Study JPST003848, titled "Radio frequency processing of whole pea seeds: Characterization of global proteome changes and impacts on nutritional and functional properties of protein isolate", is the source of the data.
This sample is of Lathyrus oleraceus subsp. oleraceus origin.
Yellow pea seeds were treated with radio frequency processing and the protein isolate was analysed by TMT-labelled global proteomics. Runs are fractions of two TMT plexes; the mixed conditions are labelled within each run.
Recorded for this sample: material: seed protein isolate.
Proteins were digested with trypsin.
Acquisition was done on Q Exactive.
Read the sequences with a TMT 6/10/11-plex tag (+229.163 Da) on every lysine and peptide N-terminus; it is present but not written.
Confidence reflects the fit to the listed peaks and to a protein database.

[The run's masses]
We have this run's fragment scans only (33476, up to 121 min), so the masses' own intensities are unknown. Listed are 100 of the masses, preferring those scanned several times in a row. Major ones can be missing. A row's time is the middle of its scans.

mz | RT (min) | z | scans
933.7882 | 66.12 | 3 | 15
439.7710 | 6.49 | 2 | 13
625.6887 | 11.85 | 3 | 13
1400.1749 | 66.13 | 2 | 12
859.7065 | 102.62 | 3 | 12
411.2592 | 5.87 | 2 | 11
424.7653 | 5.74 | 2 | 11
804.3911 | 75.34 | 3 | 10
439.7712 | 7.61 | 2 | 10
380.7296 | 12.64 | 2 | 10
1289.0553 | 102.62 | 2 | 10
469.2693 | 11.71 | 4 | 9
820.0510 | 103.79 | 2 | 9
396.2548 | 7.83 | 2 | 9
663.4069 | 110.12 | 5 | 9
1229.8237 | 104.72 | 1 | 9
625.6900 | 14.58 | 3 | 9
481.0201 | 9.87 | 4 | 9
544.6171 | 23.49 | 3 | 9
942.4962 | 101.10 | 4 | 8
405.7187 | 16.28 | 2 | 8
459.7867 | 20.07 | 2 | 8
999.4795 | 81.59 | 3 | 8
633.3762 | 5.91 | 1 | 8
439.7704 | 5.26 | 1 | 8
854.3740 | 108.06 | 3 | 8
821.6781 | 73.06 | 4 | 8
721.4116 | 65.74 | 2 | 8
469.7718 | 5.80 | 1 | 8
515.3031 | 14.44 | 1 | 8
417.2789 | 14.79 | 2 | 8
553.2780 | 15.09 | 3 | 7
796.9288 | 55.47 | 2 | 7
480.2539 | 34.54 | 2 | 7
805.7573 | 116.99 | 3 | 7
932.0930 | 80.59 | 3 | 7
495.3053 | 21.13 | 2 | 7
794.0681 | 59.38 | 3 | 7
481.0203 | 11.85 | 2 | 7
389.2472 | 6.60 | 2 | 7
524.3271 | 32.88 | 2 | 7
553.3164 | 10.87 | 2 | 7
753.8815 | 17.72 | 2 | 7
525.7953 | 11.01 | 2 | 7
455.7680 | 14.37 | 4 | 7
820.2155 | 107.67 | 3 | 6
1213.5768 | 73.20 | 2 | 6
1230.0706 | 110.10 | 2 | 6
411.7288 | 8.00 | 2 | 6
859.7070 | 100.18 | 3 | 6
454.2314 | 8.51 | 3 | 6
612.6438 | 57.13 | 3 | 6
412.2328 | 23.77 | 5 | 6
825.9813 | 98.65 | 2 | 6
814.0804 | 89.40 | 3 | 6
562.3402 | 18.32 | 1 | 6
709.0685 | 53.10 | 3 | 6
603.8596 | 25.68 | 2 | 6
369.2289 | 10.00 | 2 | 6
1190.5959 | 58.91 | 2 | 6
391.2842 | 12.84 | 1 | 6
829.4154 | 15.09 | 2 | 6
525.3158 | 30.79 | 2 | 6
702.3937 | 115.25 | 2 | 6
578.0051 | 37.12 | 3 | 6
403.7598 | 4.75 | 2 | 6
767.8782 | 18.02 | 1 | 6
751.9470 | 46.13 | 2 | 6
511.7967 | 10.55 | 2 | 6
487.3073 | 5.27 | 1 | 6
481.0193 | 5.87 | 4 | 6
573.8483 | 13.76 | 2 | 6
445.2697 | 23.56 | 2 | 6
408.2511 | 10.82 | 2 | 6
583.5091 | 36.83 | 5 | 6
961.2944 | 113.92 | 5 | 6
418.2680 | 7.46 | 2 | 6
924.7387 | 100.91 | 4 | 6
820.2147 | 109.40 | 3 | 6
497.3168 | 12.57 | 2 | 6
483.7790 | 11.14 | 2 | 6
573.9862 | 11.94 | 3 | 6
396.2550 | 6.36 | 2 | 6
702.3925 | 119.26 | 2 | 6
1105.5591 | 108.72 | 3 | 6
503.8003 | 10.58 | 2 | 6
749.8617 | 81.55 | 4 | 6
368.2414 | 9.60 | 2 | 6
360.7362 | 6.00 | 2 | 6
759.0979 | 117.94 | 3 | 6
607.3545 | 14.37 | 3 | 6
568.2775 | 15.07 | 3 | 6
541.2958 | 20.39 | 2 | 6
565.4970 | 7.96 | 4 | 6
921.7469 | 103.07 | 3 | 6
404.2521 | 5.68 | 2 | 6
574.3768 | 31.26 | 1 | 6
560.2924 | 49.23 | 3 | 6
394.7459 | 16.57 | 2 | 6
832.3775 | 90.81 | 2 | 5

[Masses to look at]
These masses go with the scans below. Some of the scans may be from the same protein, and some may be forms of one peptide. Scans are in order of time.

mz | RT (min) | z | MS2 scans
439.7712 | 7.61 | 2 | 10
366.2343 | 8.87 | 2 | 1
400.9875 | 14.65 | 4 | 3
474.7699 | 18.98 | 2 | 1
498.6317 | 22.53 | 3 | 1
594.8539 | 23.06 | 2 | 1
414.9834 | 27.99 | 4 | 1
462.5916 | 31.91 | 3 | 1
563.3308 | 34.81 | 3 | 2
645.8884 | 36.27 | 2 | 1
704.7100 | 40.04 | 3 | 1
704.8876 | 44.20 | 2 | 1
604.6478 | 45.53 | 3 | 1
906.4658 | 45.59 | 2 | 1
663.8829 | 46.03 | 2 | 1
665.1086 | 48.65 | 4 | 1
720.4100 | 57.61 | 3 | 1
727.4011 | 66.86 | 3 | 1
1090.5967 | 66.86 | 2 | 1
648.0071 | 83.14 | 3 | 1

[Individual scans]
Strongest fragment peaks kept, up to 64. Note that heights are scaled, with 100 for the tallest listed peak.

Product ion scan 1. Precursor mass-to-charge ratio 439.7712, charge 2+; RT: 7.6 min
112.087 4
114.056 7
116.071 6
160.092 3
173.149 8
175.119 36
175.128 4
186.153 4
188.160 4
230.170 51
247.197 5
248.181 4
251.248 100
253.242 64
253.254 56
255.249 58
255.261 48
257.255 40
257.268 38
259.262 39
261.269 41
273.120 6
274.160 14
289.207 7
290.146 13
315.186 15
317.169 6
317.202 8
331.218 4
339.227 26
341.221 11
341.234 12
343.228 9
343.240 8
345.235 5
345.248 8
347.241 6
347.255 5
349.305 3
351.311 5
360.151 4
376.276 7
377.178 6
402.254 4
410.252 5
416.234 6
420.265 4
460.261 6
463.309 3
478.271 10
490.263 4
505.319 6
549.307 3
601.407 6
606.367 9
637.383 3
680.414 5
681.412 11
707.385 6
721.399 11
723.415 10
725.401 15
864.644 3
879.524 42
Sequences that fit: not identified

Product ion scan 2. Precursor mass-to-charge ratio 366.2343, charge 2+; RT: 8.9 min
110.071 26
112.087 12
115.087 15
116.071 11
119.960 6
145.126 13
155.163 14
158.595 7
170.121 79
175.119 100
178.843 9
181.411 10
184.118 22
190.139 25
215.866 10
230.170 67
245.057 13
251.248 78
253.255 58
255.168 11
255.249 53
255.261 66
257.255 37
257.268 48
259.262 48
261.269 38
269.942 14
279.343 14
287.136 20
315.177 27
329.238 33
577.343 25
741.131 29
Sequences that fit: none found

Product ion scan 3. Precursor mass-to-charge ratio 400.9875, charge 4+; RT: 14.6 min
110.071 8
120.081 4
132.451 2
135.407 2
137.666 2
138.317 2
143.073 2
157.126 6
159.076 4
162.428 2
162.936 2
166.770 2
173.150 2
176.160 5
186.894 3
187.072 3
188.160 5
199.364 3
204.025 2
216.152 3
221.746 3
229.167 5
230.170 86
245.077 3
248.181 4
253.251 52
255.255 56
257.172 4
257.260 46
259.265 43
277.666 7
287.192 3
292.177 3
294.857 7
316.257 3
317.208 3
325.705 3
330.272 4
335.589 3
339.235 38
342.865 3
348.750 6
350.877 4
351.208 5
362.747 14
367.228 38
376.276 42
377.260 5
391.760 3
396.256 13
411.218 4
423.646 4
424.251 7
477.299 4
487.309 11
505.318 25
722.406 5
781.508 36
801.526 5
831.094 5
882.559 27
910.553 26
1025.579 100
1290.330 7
Sequences that fit: {"HKGEDAEK": "99%"}
Protein: Uncharacterized protein (KIW84_012355, A0A9D5GW67)
Assignments: 110.071 H immonium; 159.076 int GE-CO; 187.072 int GE; 230.170 intact tag; 245.077 int ED; 339.235 a1; 362.747 b2^2+; 367.228 b1; 376.276 y1; 487.309 y2-H2O; 505.318 y2; 781.508 b3; 882.559 a4; 910.553 b4; 1025.579 b5

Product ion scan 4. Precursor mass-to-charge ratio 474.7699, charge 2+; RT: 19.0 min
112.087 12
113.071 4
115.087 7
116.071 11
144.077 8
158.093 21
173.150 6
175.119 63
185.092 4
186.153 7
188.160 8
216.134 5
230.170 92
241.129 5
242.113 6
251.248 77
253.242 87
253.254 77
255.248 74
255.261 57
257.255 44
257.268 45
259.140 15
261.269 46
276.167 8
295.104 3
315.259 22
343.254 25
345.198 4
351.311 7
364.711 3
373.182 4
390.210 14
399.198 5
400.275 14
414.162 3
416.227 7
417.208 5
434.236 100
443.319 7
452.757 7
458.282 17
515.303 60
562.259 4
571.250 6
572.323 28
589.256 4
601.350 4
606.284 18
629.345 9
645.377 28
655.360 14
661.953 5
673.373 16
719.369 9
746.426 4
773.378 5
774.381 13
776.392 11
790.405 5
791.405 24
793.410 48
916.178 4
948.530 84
Sequences that fit: {"LGDGTTR": "99%"}
Protein: Vacuolar proton pump subunit B (KIW84_066255, A0A9D4WFA1)
Assignments: 112.087 R-NH3 immonium; 158.093 y1-NH3; 175.119 y1; 230.170 intact tag; 259.140 y2-NH3; 276.167 y2; 315.259 a1; 343.254 b1; 400.275 b2; 416.227 y4-H2O; 417.208 y4-NH3; 434.236 y4; 515.303 b3; 572.323 b4; 589.256 y6-NH3; 606.284 y6; 645.377 a5; 655.360 b5-H2O; 673.373 b5; 948.530 precursor

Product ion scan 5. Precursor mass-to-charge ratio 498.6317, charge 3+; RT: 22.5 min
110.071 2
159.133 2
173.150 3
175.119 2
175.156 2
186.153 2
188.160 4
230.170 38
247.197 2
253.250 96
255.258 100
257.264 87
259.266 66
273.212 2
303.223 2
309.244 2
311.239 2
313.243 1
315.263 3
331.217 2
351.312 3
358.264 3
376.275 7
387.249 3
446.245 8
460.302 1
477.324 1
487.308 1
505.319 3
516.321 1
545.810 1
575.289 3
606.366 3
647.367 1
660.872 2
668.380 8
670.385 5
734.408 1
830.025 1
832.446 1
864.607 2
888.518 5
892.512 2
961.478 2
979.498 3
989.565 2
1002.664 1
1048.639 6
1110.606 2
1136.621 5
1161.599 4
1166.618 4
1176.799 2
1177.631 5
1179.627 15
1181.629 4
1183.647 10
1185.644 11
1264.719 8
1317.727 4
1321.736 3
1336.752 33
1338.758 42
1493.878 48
Sequences that fit: {"TDEGKEK": "65%"}
Protein: Uncharacterized protein (KIW84_012355, A0A9D5GW67), if the peptide is right
Assignments: 230.170 intact tag; 303.223 a1; 331.217 b1; 358.264 y1-H2O; 376.275 y1; 446.245 b2; 460.302 y4^2+; 487.308 y2-H2O; 505.319 y2; 575.289 b3; 989.565 b5; 1048.639 y5; 1493.878 precursor

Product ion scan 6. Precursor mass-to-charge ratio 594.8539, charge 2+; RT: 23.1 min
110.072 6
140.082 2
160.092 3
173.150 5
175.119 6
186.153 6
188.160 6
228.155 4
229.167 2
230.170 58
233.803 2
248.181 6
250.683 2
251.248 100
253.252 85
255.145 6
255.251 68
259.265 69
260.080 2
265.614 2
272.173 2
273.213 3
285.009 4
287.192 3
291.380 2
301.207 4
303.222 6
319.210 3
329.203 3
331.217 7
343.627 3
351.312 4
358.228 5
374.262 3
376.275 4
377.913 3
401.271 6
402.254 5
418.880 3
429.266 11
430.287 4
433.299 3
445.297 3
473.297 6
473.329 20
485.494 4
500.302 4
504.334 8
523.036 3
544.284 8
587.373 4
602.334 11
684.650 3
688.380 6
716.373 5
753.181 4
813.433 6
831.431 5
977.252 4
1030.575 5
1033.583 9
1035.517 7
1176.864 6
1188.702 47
Sequences that fit: {"AGAASEPK": "90%"}
Protein: RRM domain-containing protein (KIW84_024009, A0A9D4YEH8)
Assignments: 230.170 intact tag; 273.213 a1; 301.207 b1; 358.228 b2; 376.275 y1; 401.271 a3; 429.266 b3; 473.329 y2; 500.302 b4; 688.380 a6; 716.373 b6; 813.433 b7; 1188.702 precursor

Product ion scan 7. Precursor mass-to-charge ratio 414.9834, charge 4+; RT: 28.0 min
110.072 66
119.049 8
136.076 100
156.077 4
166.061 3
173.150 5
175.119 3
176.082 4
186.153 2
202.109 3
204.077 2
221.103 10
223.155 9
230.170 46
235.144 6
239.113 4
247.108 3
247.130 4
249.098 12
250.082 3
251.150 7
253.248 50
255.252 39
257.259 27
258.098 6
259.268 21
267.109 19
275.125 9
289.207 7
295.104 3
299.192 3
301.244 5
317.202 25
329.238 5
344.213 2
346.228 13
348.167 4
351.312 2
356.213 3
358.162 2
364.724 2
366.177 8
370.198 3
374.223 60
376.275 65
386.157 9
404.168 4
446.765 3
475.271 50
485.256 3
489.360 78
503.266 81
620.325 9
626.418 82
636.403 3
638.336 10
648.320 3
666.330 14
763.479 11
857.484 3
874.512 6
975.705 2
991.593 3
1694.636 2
Sequences that fit: {"SGEYVEHHLK": "99%"}
Protein: Calnexin homolog (KIW84_071049, A0A9D4ZT44)
Assignments: 110.072 H immonium; 136.076 Y immonium; 223.155 int HL-CO; 230.170 intact tag; 239.113 int EH-CO; 247.130 int HH-CO; 249.098 int EH-H2O; 251.150 int HL; 267.109 int EH; 275.125 int HH; 289.207 a1; 317.202 b1; 346.228 a2; 348.167 int VEH-H2O; 356.213 b2-H2O; 366.177 int VEH; 374.223 b2; 376.275 y1; 386.157 int EHH-H2O; 404.168 int EHH; 446.765 y5^2+; 475.271 a3; 485.256 b3-H2O; 489.360 y2; 503.266 b3; 626.418 y3; 638.336 a4; 648.320 b4-H2O; 666.330 b4; 763.479 y4; 874.512 y5-H2O; 991.593 y6

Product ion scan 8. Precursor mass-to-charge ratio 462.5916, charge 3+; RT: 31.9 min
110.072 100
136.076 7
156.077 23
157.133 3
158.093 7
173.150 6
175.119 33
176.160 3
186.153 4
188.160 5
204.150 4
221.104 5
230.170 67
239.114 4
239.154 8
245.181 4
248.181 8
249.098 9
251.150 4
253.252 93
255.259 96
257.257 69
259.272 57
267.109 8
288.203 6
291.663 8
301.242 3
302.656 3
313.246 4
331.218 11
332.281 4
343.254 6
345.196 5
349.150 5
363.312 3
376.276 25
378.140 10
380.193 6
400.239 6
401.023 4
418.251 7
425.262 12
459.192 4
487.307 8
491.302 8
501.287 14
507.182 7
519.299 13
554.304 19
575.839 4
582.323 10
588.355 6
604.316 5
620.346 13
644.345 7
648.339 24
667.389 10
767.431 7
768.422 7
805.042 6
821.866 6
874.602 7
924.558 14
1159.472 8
Sequences that fit: {"TSTEALEHIR": "99%"}
Protein: AP-1 complex subunit gamma (KIW84_023209, A0A9D4YCD8)
Assignments: 110.072 H immonium; 158.093 y1-NH3; 175.119 y1; 230.170 intact tag; 288.203 y2; 331.218 b1; 380.193 int LEH; 400.239 b2-H2O; 418.251 b2; 425.262 y3; 491.302 a3; 501.287 b3-H2O; 519.299 b3; 554.304 y4; 620.346 a4; 648.339 b4; 667.389 y5

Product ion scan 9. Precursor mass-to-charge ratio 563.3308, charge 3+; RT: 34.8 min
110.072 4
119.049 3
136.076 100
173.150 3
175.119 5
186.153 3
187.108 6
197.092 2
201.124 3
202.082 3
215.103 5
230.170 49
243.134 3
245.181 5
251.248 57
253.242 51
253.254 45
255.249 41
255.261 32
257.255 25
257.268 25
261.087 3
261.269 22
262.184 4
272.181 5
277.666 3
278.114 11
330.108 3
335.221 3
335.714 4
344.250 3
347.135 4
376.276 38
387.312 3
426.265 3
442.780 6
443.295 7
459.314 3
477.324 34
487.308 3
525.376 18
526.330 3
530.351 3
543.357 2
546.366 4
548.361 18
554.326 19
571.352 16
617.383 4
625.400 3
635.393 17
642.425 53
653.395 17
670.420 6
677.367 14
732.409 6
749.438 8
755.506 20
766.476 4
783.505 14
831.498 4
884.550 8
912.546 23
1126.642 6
Sequences that fit: {"RGQVLEVDGEK": "99%"}
Protein: Vacuolar proton pump subunit B (KIW84_066255, A0A9D4WFA1)
Assignments: 230.170 intact tag; 277.666 b3-NH3^2+; 335.714 b4^2+; 376.276 y1; 426.265 b2-NH3; 443.295 b2; 487.308 y2-H2O; 543.357 a3; 554.326 b3-NH3; 571.352 b3; 642.425 a4; 653.395 b4-NH3; 670.420 b4; 677.367 y4; 755.506 a5; 766.476 b5-NH3; 783.505 b5; 884.550 a6; 912.546 b6; 1126.642 b8

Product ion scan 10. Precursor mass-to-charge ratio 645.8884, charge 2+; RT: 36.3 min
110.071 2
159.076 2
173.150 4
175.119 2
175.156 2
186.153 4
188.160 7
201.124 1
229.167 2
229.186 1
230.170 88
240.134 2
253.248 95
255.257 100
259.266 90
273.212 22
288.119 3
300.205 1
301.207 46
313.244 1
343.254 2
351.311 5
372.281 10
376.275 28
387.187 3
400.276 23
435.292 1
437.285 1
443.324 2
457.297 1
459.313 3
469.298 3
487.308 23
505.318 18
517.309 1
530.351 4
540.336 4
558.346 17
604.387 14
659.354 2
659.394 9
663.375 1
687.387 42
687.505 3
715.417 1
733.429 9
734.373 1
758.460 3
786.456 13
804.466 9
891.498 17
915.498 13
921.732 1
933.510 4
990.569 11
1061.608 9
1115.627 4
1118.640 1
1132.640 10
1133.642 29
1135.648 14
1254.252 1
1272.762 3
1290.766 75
Sequences that fit: {"AVSAEVEK": "99%"}
Protein: 60S ribosomal protein L12 (KIW84_011434, A0A9D5BEX2)
Assignments: 230.170 intact tag; 273.212 a1; 288.119 int SAE; 301.207 b1; 372.281 a2; 376.275 y1; 387.187 int VSAE; 400.276 b2; 459.313 a3; 469.298 b3-H2O; 487.308 b3; 505.318 y2; 530.351 a4; 540.336 b4-H2O; 558.346 b4; 604.387 y3; 659.394 a5; 687.387 b5; 715.417 y4-H2O; 733.429 y4; 758.460 a6; 786.456 b6; 804.466 y5; 891.498 y6; 915.498 b7; 990.569 y7; 1290.766 precursor

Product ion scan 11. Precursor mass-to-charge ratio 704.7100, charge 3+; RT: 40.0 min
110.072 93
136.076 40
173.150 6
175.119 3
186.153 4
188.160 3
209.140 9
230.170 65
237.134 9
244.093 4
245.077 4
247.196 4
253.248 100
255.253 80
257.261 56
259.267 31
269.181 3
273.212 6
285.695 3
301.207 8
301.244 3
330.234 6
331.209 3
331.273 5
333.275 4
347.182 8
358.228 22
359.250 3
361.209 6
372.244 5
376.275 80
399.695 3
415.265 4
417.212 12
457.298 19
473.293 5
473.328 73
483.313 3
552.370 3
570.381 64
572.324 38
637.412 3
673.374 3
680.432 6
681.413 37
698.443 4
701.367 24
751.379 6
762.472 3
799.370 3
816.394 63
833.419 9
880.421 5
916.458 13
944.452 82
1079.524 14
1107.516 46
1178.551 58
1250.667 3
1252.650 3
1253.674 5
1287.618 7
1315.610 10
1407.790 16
Sequences that fit: {"QVDEDQYAHVQPPK": "99%"}
Protein: RRM domain-containing protein (KIW84_024009, A0A9D4YEH8)
Assignments: 110.072 H immonium; 136.076 Y immonium; 209.140 int HV-CO; 230.170 intact tag; 237.134 int HV; 244.093 int DQ; 245.077 int DE; 285.695 y3^2+; 330.234 a1; 358.228 b1; 359.250 y1-NH3; 376.275 y1; 457.298 b2; 473.328 y2; 552.370 y3-H2O; 570.381 y3; 572.324 b3; 673.374 a4; 680.432 y4-H2O; 681.413 y4-NH3; 698.443 y4; 701.367 b4; 799.370 b5-NH3; 816.394 b5; 916.458 a6; 944.452 b6; 1079.524 a7; 1107.516 b7; 1178.551 b8; 1287.618 a9; 1315.610 b9

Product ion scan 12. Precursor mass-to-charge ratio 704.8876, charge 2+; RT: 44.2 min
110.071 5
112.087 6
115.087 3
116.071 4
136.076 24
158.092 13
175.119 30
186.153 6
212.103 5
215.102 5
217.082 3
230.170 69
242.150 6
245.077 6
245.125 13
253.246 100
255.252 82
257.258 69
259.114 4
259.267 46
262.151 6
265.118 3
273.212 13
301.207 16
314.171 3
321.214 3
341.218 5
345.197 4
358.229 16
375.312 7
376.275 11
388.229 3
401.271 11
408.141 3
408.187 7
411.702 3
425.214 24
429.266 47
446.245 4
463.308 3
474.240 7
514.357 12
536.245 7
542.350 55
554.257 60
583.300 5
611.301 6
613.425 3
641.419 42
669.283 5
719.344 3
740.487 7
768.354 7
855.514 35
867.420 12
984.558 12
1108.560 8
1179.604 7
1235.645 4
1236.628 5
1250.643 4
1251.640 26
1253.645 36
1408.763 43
Sequences that fit: {"AGAIVVDEYSR": "99%"}
Protein: Glutathione reductase, cytosolic (Q43621)
Assignments: 112.087 R-NH3 immonium; 136.076 Y immonium; 158.092 y1-NH3; 175.119 y1; 215.102 int VD; 217.082 int DE-CO; 230.170 intact tag; 242.150 int GAI; 245.077 int DE; 245.125 y2-NH3; 262.151 y2; 273.212 a1; 301.207 b1; 314.171 int VVD; 341.218 int GAIV; 358.229 b2; 401.271 a3; 408.141 int DEY; 408.187 y3-NH3; 425.214 y3; 429.266 b3; 514.357 a4; 536.245 y4-H2O; 542.350 b4; 554.257 y4; 613.425 a5; 641.419 b5; 669.283 y5; 740.487 b6; 768.354 y6; 855.514 b7; 867.420 y7; 984.558 b8; 1108.560 y10; 1408.763 precursor

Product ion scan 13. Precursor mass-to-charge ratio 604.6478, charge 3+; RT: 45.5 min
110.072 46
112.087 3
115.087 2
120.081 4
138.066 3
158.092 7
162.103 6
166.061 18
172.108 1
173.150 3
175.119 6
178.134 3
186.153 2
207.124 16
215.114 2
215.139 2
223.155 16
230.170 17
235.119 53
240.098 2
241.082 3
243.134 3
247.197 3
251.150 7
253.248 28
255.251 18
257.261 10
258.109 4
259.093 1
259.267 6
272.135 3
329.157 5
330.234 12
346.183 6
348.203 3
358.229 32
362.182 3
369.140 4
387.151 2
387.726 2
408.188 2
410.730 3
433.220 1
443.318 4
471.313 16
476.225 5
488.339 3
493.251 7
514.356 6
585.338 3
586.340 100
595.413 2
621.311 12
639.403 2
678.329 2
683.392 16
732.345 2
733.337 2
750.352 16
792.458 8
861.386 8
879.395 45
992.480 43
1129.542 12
Sequences that fit: {"QLDPHIEEQFGGGR": "99%"}
Protein: 40S ribosomal protein S8 (KIW84_046117, A0A9D4XLY2)
Assignments: 110.072 H immonium; 112.087 R-NH3 immonium; 120.081 F immonium; 158.092 y1-NH3; 175.119 y1; 207.124 int PH-CO; 215.114 y2-NH3; 215.139 int IE-CO; 223.155 int HI-CO; 230.170 intact tag; 235.119 int PH; 240.098 int EQ-H2O; 241.082 int EE-H2O; 243.134 int IE; 251.150 int HI; 258.109 int EQ; 259.093 int EE; 272.135 y3-NH3; 329.157 y4-NH3; 330.234 a1; 346.183 y4; 348.203 int PHI; 358.229 b1; 369.140 int EEQ-H2O; 387.151 int EEQ; 410.730 b5^2+; 443.318 a2; 471.313 b2; 476.225 y5-NH3; 493.251 y5; 586.340 b3; 621.311 y6; 683.392 b4; 732.345 y7-H2O; 750.352 y7; 861.386 y8-H2O; 879.395 y8; 992.480 y9; 1129.542 y10

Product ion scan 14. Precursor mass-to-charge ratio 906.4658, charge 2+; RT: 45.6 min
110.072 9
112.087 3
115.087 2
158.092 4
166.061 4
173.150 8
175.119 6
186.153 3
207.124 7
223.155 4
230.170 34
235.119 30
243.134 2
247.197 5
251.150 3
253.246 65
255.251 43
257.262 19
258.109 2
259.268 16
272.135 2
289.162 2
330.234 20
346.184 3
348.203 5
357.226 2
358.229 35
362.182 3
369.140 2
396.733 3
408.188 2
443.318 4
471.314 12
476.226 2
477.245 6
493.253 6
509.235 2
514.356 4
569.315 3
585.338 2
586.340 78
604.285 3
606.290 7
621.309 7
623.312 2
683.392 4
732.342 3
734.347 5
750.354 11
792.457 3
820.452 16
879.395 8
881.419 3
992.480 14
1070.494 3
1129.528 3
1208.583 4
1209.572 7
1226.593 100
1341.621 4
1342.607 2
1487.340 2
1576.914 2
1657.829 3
Same neutral mass as scan 13, at another charge and at about the same time. Shared peaks include that scan's b4, y1, y4, y5, y6, y7, y8 and y9.
Sequences that fit: {"QLDPHIEEQFGGGR": "99%"}
Protein: 40S ribosomal protein S8 (KIW84_046117, A0A9D4XLY2)
Assignments: 110.072 H immonium; 112.087 R-NH3 immonium; 158.092 y1-NH3; 175.119 y1; 207.124 int PH-CO; 223.155 int HI-CO; 230.170 intact tag; 235.119 int PH; 243.134 int IE; 251.150 int HI; 258.109 int EQ; 272.135 y3-NH3; 289.162 y3; 330.234 a1; 346.184 y4; 348.203 int PHI; 358.229 b1; 443.318 a2; 471.314 b2; 476.226 y5-NH3; 477.245 int PHIE; 493.253 y5; 509.235 int HIEE; 569.315 b3-NH3; 586.340 b3; 604.285 y6-NH3; 606.290 int PHIEE; 621.309 y6; 683.392 b4; 732.342 y7-H2O; 734.347 int PHIEEQ; 750.354 y7; 792.457 a5; 820.452 b5; 879.395 y8; 992.480 y9; 1208.583 y11-H2O; 1209.572 y11-NH3; 1226.593 y11; 1341.621 y12

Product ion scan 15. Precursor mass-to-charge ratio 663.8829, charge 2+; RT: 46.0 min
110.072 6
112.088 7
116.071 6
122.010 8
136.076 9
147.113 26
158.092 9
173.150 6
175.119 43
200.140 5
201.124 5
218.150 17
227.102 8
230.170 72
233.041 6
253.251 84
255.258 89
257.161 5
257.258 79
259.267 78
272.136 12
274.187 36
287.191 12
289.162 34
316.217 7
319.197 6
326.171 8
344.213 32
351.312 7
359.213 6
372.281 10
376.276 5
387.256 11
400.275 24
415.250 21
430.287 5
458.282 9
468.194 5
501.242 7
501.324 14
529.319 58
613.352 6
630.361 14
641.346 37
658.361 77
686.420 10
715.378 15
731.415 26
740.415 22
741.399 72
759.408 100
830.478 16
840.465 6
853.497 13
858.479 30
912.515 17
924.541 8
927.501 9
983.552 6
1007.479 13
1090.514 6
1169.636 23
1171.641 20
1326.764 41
Sequences that fit: {"NAPEVLAEVR": "99%"}
Protein: Alpha-L-fucosidase 2 (KIW84_065838, A0A9D4WHX2)
Assignments: 112.088 R-NH3 immonium; 158.092 y1-NH3; 175.119 y1; 230.170 intact tag; 257.161 y2-NH3; 274.187 y2; 316.217 a1; 344.213 b1; 387.256 a2; 415.250 b2; 613.352 a4; 641.346 b4; 686.420 y6; 740.415 b5; 853.497 b6; 912.515 y8; 924.541 b7; 983.552 y9; 1326.764 precursor

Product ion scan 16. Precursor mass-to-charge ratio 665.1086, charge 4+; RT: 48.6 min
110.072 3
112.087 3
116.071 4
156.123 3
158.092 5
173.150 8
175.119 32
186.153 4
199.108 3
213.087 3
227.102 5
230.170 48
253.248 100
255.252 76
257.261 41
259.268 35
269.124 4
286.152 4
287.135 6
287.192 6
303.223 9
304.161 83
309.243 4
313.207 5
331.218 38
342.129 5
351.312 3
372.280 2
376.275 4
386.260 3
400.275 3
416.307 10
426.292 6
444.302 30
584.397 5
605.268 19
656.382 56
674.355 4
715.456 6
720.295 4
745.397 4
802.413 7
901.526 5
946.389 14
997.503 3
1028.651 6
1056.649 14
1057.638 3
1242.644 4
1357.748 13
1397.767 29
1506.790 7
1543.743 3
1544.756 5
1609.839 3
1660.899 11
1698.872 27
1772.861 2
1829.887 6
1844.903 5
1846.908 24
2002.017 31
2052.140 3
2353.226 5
Sequences that fit: {"TIPDPEDKKPEDWDER": "99%"}
Protein: Calnexin homolog (KIW84_071049, A0A9D4ZT44)
Assignments: 112.087 R-NH3 immonium; 158.092 y1-NH3; 175.119 y1; 230.170 intact tag; 286.152 y2-H2O; 287.135 y2-NH3; 303.223 a1; 304.161 y2; 331.218 b1; 342.129 int DPE; 416.307 a2; 426.292 b2-H2O; 444.302 b2; 605.268 y4; 656.382 b4; 720.295 y5; 946.389 y7; 997.503 b7; 1056.649 int PEDKK; 1660.899 y9; 2002.017 y12

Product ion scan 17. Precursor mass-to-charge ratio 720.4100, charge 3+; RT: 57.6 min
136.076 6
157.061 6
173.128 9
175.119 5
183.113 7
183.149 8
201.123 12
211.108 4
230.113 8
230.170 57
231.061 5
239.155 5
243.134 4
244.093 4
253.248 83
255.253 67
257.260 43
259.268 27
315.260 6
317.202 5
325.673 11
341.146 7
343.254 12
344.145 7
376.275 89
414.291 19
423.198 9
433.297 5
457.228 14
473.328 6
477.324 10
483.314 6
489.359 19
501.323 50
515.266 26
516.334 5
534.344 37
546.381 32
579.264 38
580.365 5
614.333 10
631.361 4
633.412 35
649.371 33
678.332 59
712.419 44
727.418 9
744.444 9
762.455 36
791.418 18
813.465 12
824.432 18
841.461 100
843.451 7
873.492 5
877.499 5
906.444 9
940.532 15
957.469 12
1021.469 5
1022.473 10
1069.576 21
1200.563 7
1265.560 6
Sequences that fit: {"IASPNEVEVTQLDGTK": "90%"}
Protein: Glutathione reductase, cytosolic (Q43621)
Assignments: 173.128 int VT-CO; 183.113 int VT-H2O; 201.123 int VT; 230.113 int TQ; 230.170 intact tag; 244.093 int NE; 315.260 a1; 341.146 int PNE; 343.254 b1; 376.275 y1; 414.291 b2; 457.228 int EVEV; 473.328 a3; 477.324 y2; 483.314 b3-H2O; 501.323 b3; 516.334 y3-H2O; 534.344 y3; 580.365 b4-H2O; 631.361 y4-H2O; 649.371 y4; 712.419 b5; 744.444 y5-H2O; 762.455 y5; 813.465 a6; 824.432 b6-NH3; 841.461 b6; 873.492 y6-NH3; 940.532 b7; 1069.576 b8
Likely also present: SM[Oxidation]DVLDDSSSLESGIK (3+, m/z 719.71): 489.359 y2; 546.381 y3; 579.264 b3; 633.412 y4; 678.332 b4; 791.418 b5; 906.444 b6; 1021.469 b7

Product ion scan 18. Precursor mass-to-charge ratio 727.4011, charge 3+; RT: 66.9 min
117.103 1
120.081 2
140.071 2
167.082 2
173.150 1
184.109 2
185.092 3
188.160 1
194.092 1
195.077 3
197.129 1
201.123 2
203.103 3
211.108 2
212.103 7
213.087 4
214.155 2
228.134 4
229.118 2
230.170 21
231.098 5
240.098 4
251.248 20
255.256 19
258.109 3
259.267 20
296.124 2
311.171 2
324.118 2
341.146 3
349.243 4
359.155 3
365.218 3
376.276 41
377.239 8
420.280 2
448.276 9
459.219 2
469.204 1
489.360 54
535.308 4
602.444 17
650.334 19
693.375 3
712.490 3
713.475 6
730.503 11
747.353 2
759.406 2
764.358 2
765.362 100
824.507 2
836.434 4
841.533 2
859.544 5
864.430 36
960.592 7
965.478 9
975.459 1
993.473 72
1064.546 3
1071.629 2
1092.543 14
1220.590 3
Sequences that fit: {"FASDDVEVQTEQILK": "99%"}
Protein: Uncharacterized protein (KIW84_054967, A0A9D5AJ66)
Assignments: 120.081 F immonium; 201.123 int VE-CO; 203.103 int TE-CO; 211.108 int VE-H2O; 213.087 int TE-H2O; 228.134 int VQ; 229.118 int VE; 230.170 intact tag; 231.098 int TE; 240.098 int EQ-H2O; 258.109 int EQ; 341.146 int QTE-H2O; 349.243 a1; 359.155 int QTE; 376.276 y1; 377.239 b1; 420.280 a2; 448.276 b2; 489.360 y2; 535.308 b3; 602.444 y3; 650.334 b4; 712.490 y4-H2O; 713.475 y4-NH3; 730.503 y4; 747.353 b5-H2O; 765.362 b5; 836.434 a6; 841.533 y5-H2O; 859.544 y5; 864.430 b6; 960.592 y6; 965.478 a7; 975.459 b7-H2O; 993.473 b7; 1064.546 a8; 1071.629 y7-NH3; 1092.543 b8; 1220.590 b9

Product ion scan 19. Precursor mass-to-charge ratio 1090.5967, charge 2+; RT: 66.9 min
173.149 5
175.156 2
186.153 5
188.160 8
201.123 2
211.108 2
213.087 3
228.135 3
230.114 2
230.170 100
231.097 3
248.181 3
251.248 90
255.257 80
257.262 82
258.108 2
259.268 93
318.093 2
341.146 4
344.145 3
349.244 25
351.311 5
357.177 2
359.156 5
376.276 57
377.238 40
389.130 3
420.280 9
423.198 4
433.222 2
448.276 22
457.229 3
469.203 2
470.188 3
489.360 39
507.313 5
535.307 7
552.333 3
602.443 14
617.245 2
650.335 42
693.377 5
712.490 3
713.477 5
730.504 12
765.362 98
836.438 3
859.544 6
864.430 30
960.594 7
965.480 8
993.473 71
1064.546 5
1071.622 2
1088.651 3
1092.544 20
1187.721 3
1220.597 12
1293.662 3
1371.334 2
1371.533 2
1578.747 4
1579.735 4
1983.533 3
Same neutral mass as scan 18, at another charge and at about the same time. The peaks in common include that scan's b8, b9, y1, y2, y3, y4, y5 and y6.
Sequences that fit: {"FASDDVEVQTEQILK": "99%"}
Protein: Uncharacterized protein (KIW84_054967, A0A9D5AJ66)
Assignments: 213.087 int TE-H2O; 228.135 int VQ; 230.114 int QT; 230.170 intact tag; 231.097 int TE; 258.108 int EQ; 318.093 int SDD; 341.146 int QTE-H2O; 344.145 int DVE; 349.244 a1; 357.177 int EVQ; 359.156 int QTE; 376.276 y1; 377.238 b1; 389.130 int ASDD; 420.280 a2; 448.276 b2; 489.360 y2; 507.313 a3; 535.307 b3; 602.443 y3; 650.335 b4; 712.490 y4-H2O; 713.477 y4-NH3; 730.504 y4; 765.362 b5; 836.438 a6; 859.544 y5; 864.430 b6; 960.594 y6; 965.480 a7; 993.473 b7; 1064.546 a8; 1071.622 y7-NH3; 1088.651 y7; 1092.544 b8; 1187.721 y8; 1220.597 b9; 1578.747 b12

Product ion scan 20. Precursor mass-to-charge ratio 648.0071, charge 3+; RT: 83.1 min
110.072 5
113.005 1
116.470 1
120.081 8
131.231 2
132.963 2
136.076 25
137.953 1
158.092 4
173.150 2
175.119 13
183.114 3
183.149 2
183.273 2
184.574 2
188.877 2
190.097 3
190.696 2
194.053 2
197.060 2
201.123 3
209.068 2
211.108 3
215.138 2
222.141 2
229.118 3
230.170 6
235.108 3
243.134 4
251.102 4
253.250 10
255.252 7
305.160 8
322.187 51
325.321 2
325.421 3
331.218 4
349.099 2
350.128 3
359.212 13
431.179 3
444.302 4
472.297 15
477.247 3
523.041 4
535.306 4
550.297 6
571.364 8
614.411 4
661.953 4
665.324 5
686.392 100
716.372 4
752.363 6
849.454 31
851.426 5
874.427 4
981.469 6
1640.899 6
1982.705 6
Sequences that fit: {"ELVDYLEVSDLDFR": "99%"}
Protein: AP-1 complex subunit gamma (KIW84_023209, A0A9D4YCD8)
Assignments: 120.081 F immonium; 136.076 Y immonium; 158.092 y1-NH3; 175.119 y1; 201.123 int EV-CO; 211.108 int EV-H2O; 215.138 int LE-CO; 229.118 int EV; 230.170 intact tag; 243.134 int LE; 305.160 y2-NH3; 322.187 y2; 331.218 a1; 359.212 b1; 431.179 int EVSD; 444.302 a2; 472.297 b2; 550.297 y4; 571.364 b3; 665.324 y5; 686.392 b4; 752.363 y6; 849.454 b5; 851.426 y7

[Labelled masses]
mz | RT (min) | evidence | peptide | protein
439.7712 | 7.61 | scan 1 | not assigned | -
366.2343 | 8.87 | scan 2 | not assigned | -
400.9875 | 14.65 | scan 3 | HKGEDAEK | Uncharacterized protein (A0A9D5GW67)
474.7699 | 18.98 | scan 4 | LGDGTTR | Vacuolar proton pump subunit B (A0A9D4WFA1)
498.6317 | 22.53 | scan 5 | TDEGKEK (uncertain) | Uncharacterized protein (A0A9D5GW67), if the peptide is right
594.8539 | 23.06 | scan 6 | AGAASEPK | RRM domain-containing protein (A0A9D4YEH8)
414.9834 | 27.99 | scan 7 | SGEYVEHHLK | Calnexin homolog (A0A9D4ZT44)
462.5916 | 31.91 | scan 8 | TSTEALEHIR | AP-1 complex subunit gamma (A0A9D4YCD8)
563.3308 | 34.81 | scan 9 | RGQVLEVDGEK | Vacuolar proton pump subunit B (A0A9D4WFA1)
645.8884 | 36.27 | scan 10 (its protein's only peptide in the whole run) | AVSAEVEK | 60S ribosomal protein L12 (A0A9D5BEX2) (rests on one peptide)
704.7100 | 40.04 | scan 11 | QVDEDQYAHVQPPK | RRM domain-containing protein (A0A9D4YEH8)
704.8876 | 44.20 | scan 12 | AGAIVVDEYSR | Glutathione reductase, cytosolic (Q43621)
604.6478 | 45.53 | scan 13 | QLDPHIEEQFGGGR | 40S ribosomal protein S8 (A0A9D4XLY2)
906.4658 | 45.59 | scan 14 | QLDPHIEEQFGGGR | 40S ribosomal protein S8 (A0A9D4XLY2)
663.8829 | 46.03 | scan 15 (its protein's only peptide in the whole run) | NAPEVLAEVR | Alpha-L-fucosidase 2 (A0A9D4WHX2) (rests on one peptide)
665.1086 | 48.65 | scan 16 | TIPDPEDKKPEDWDER | Calnexin homolog (A0A9D4ZT44)
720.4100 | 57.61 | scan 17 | IASPNEVEVTQLDGTK | Glutathione reductase, cytosolic (Q43621)
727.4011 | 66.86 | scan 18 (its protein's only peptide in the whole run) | FASDDVEVQTEQILK | Uncharacterized protein (A0A9D5AJ66) (rests on one peptide)
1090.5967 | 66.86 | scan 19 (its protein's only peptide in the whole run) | FASDDVEVQTEQILK | Uncharacterized protein (A0A9D5AJ66) (rests on one peptide)
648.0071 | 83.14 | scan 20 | ELVDYLEVSDLDFR | AP-1 complex subunit gamma (A0A9D4YCD8)

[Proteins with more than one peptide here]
- Scans 4 and 9: 2 peptides of Vacuolar proton pump subunit B (KIW84_066255, A0A9D4WFA1). These scans cover residues 82-99 of its 521 residues.
- Scans 6 and 11: 2 peptides of RRM domain-containing protein (KIW84_024009, A0A9D4YEH8). These scans cover residues 258-279 of its 296 residues.
- Scans 7 and 16: 2 peptides of Calnexin homolog (KIW84_071049, A0A9D4ZT44). These scans cover residues 166-175 and 228-243 of its 539 residues.
- Scans 8 and 20: 2 peptides of AP-1 complex subunit gamma (KIW84_023209, A0A9D4YCD8). These scans cover residues 207-216 and 388-401 of its 872 residues.
- Scans 12 and 17: 2 peptides of Glutathione reductase, cytosolic (Q43621). These scans cover residues 147-162 and 316-326 of its 498 residues.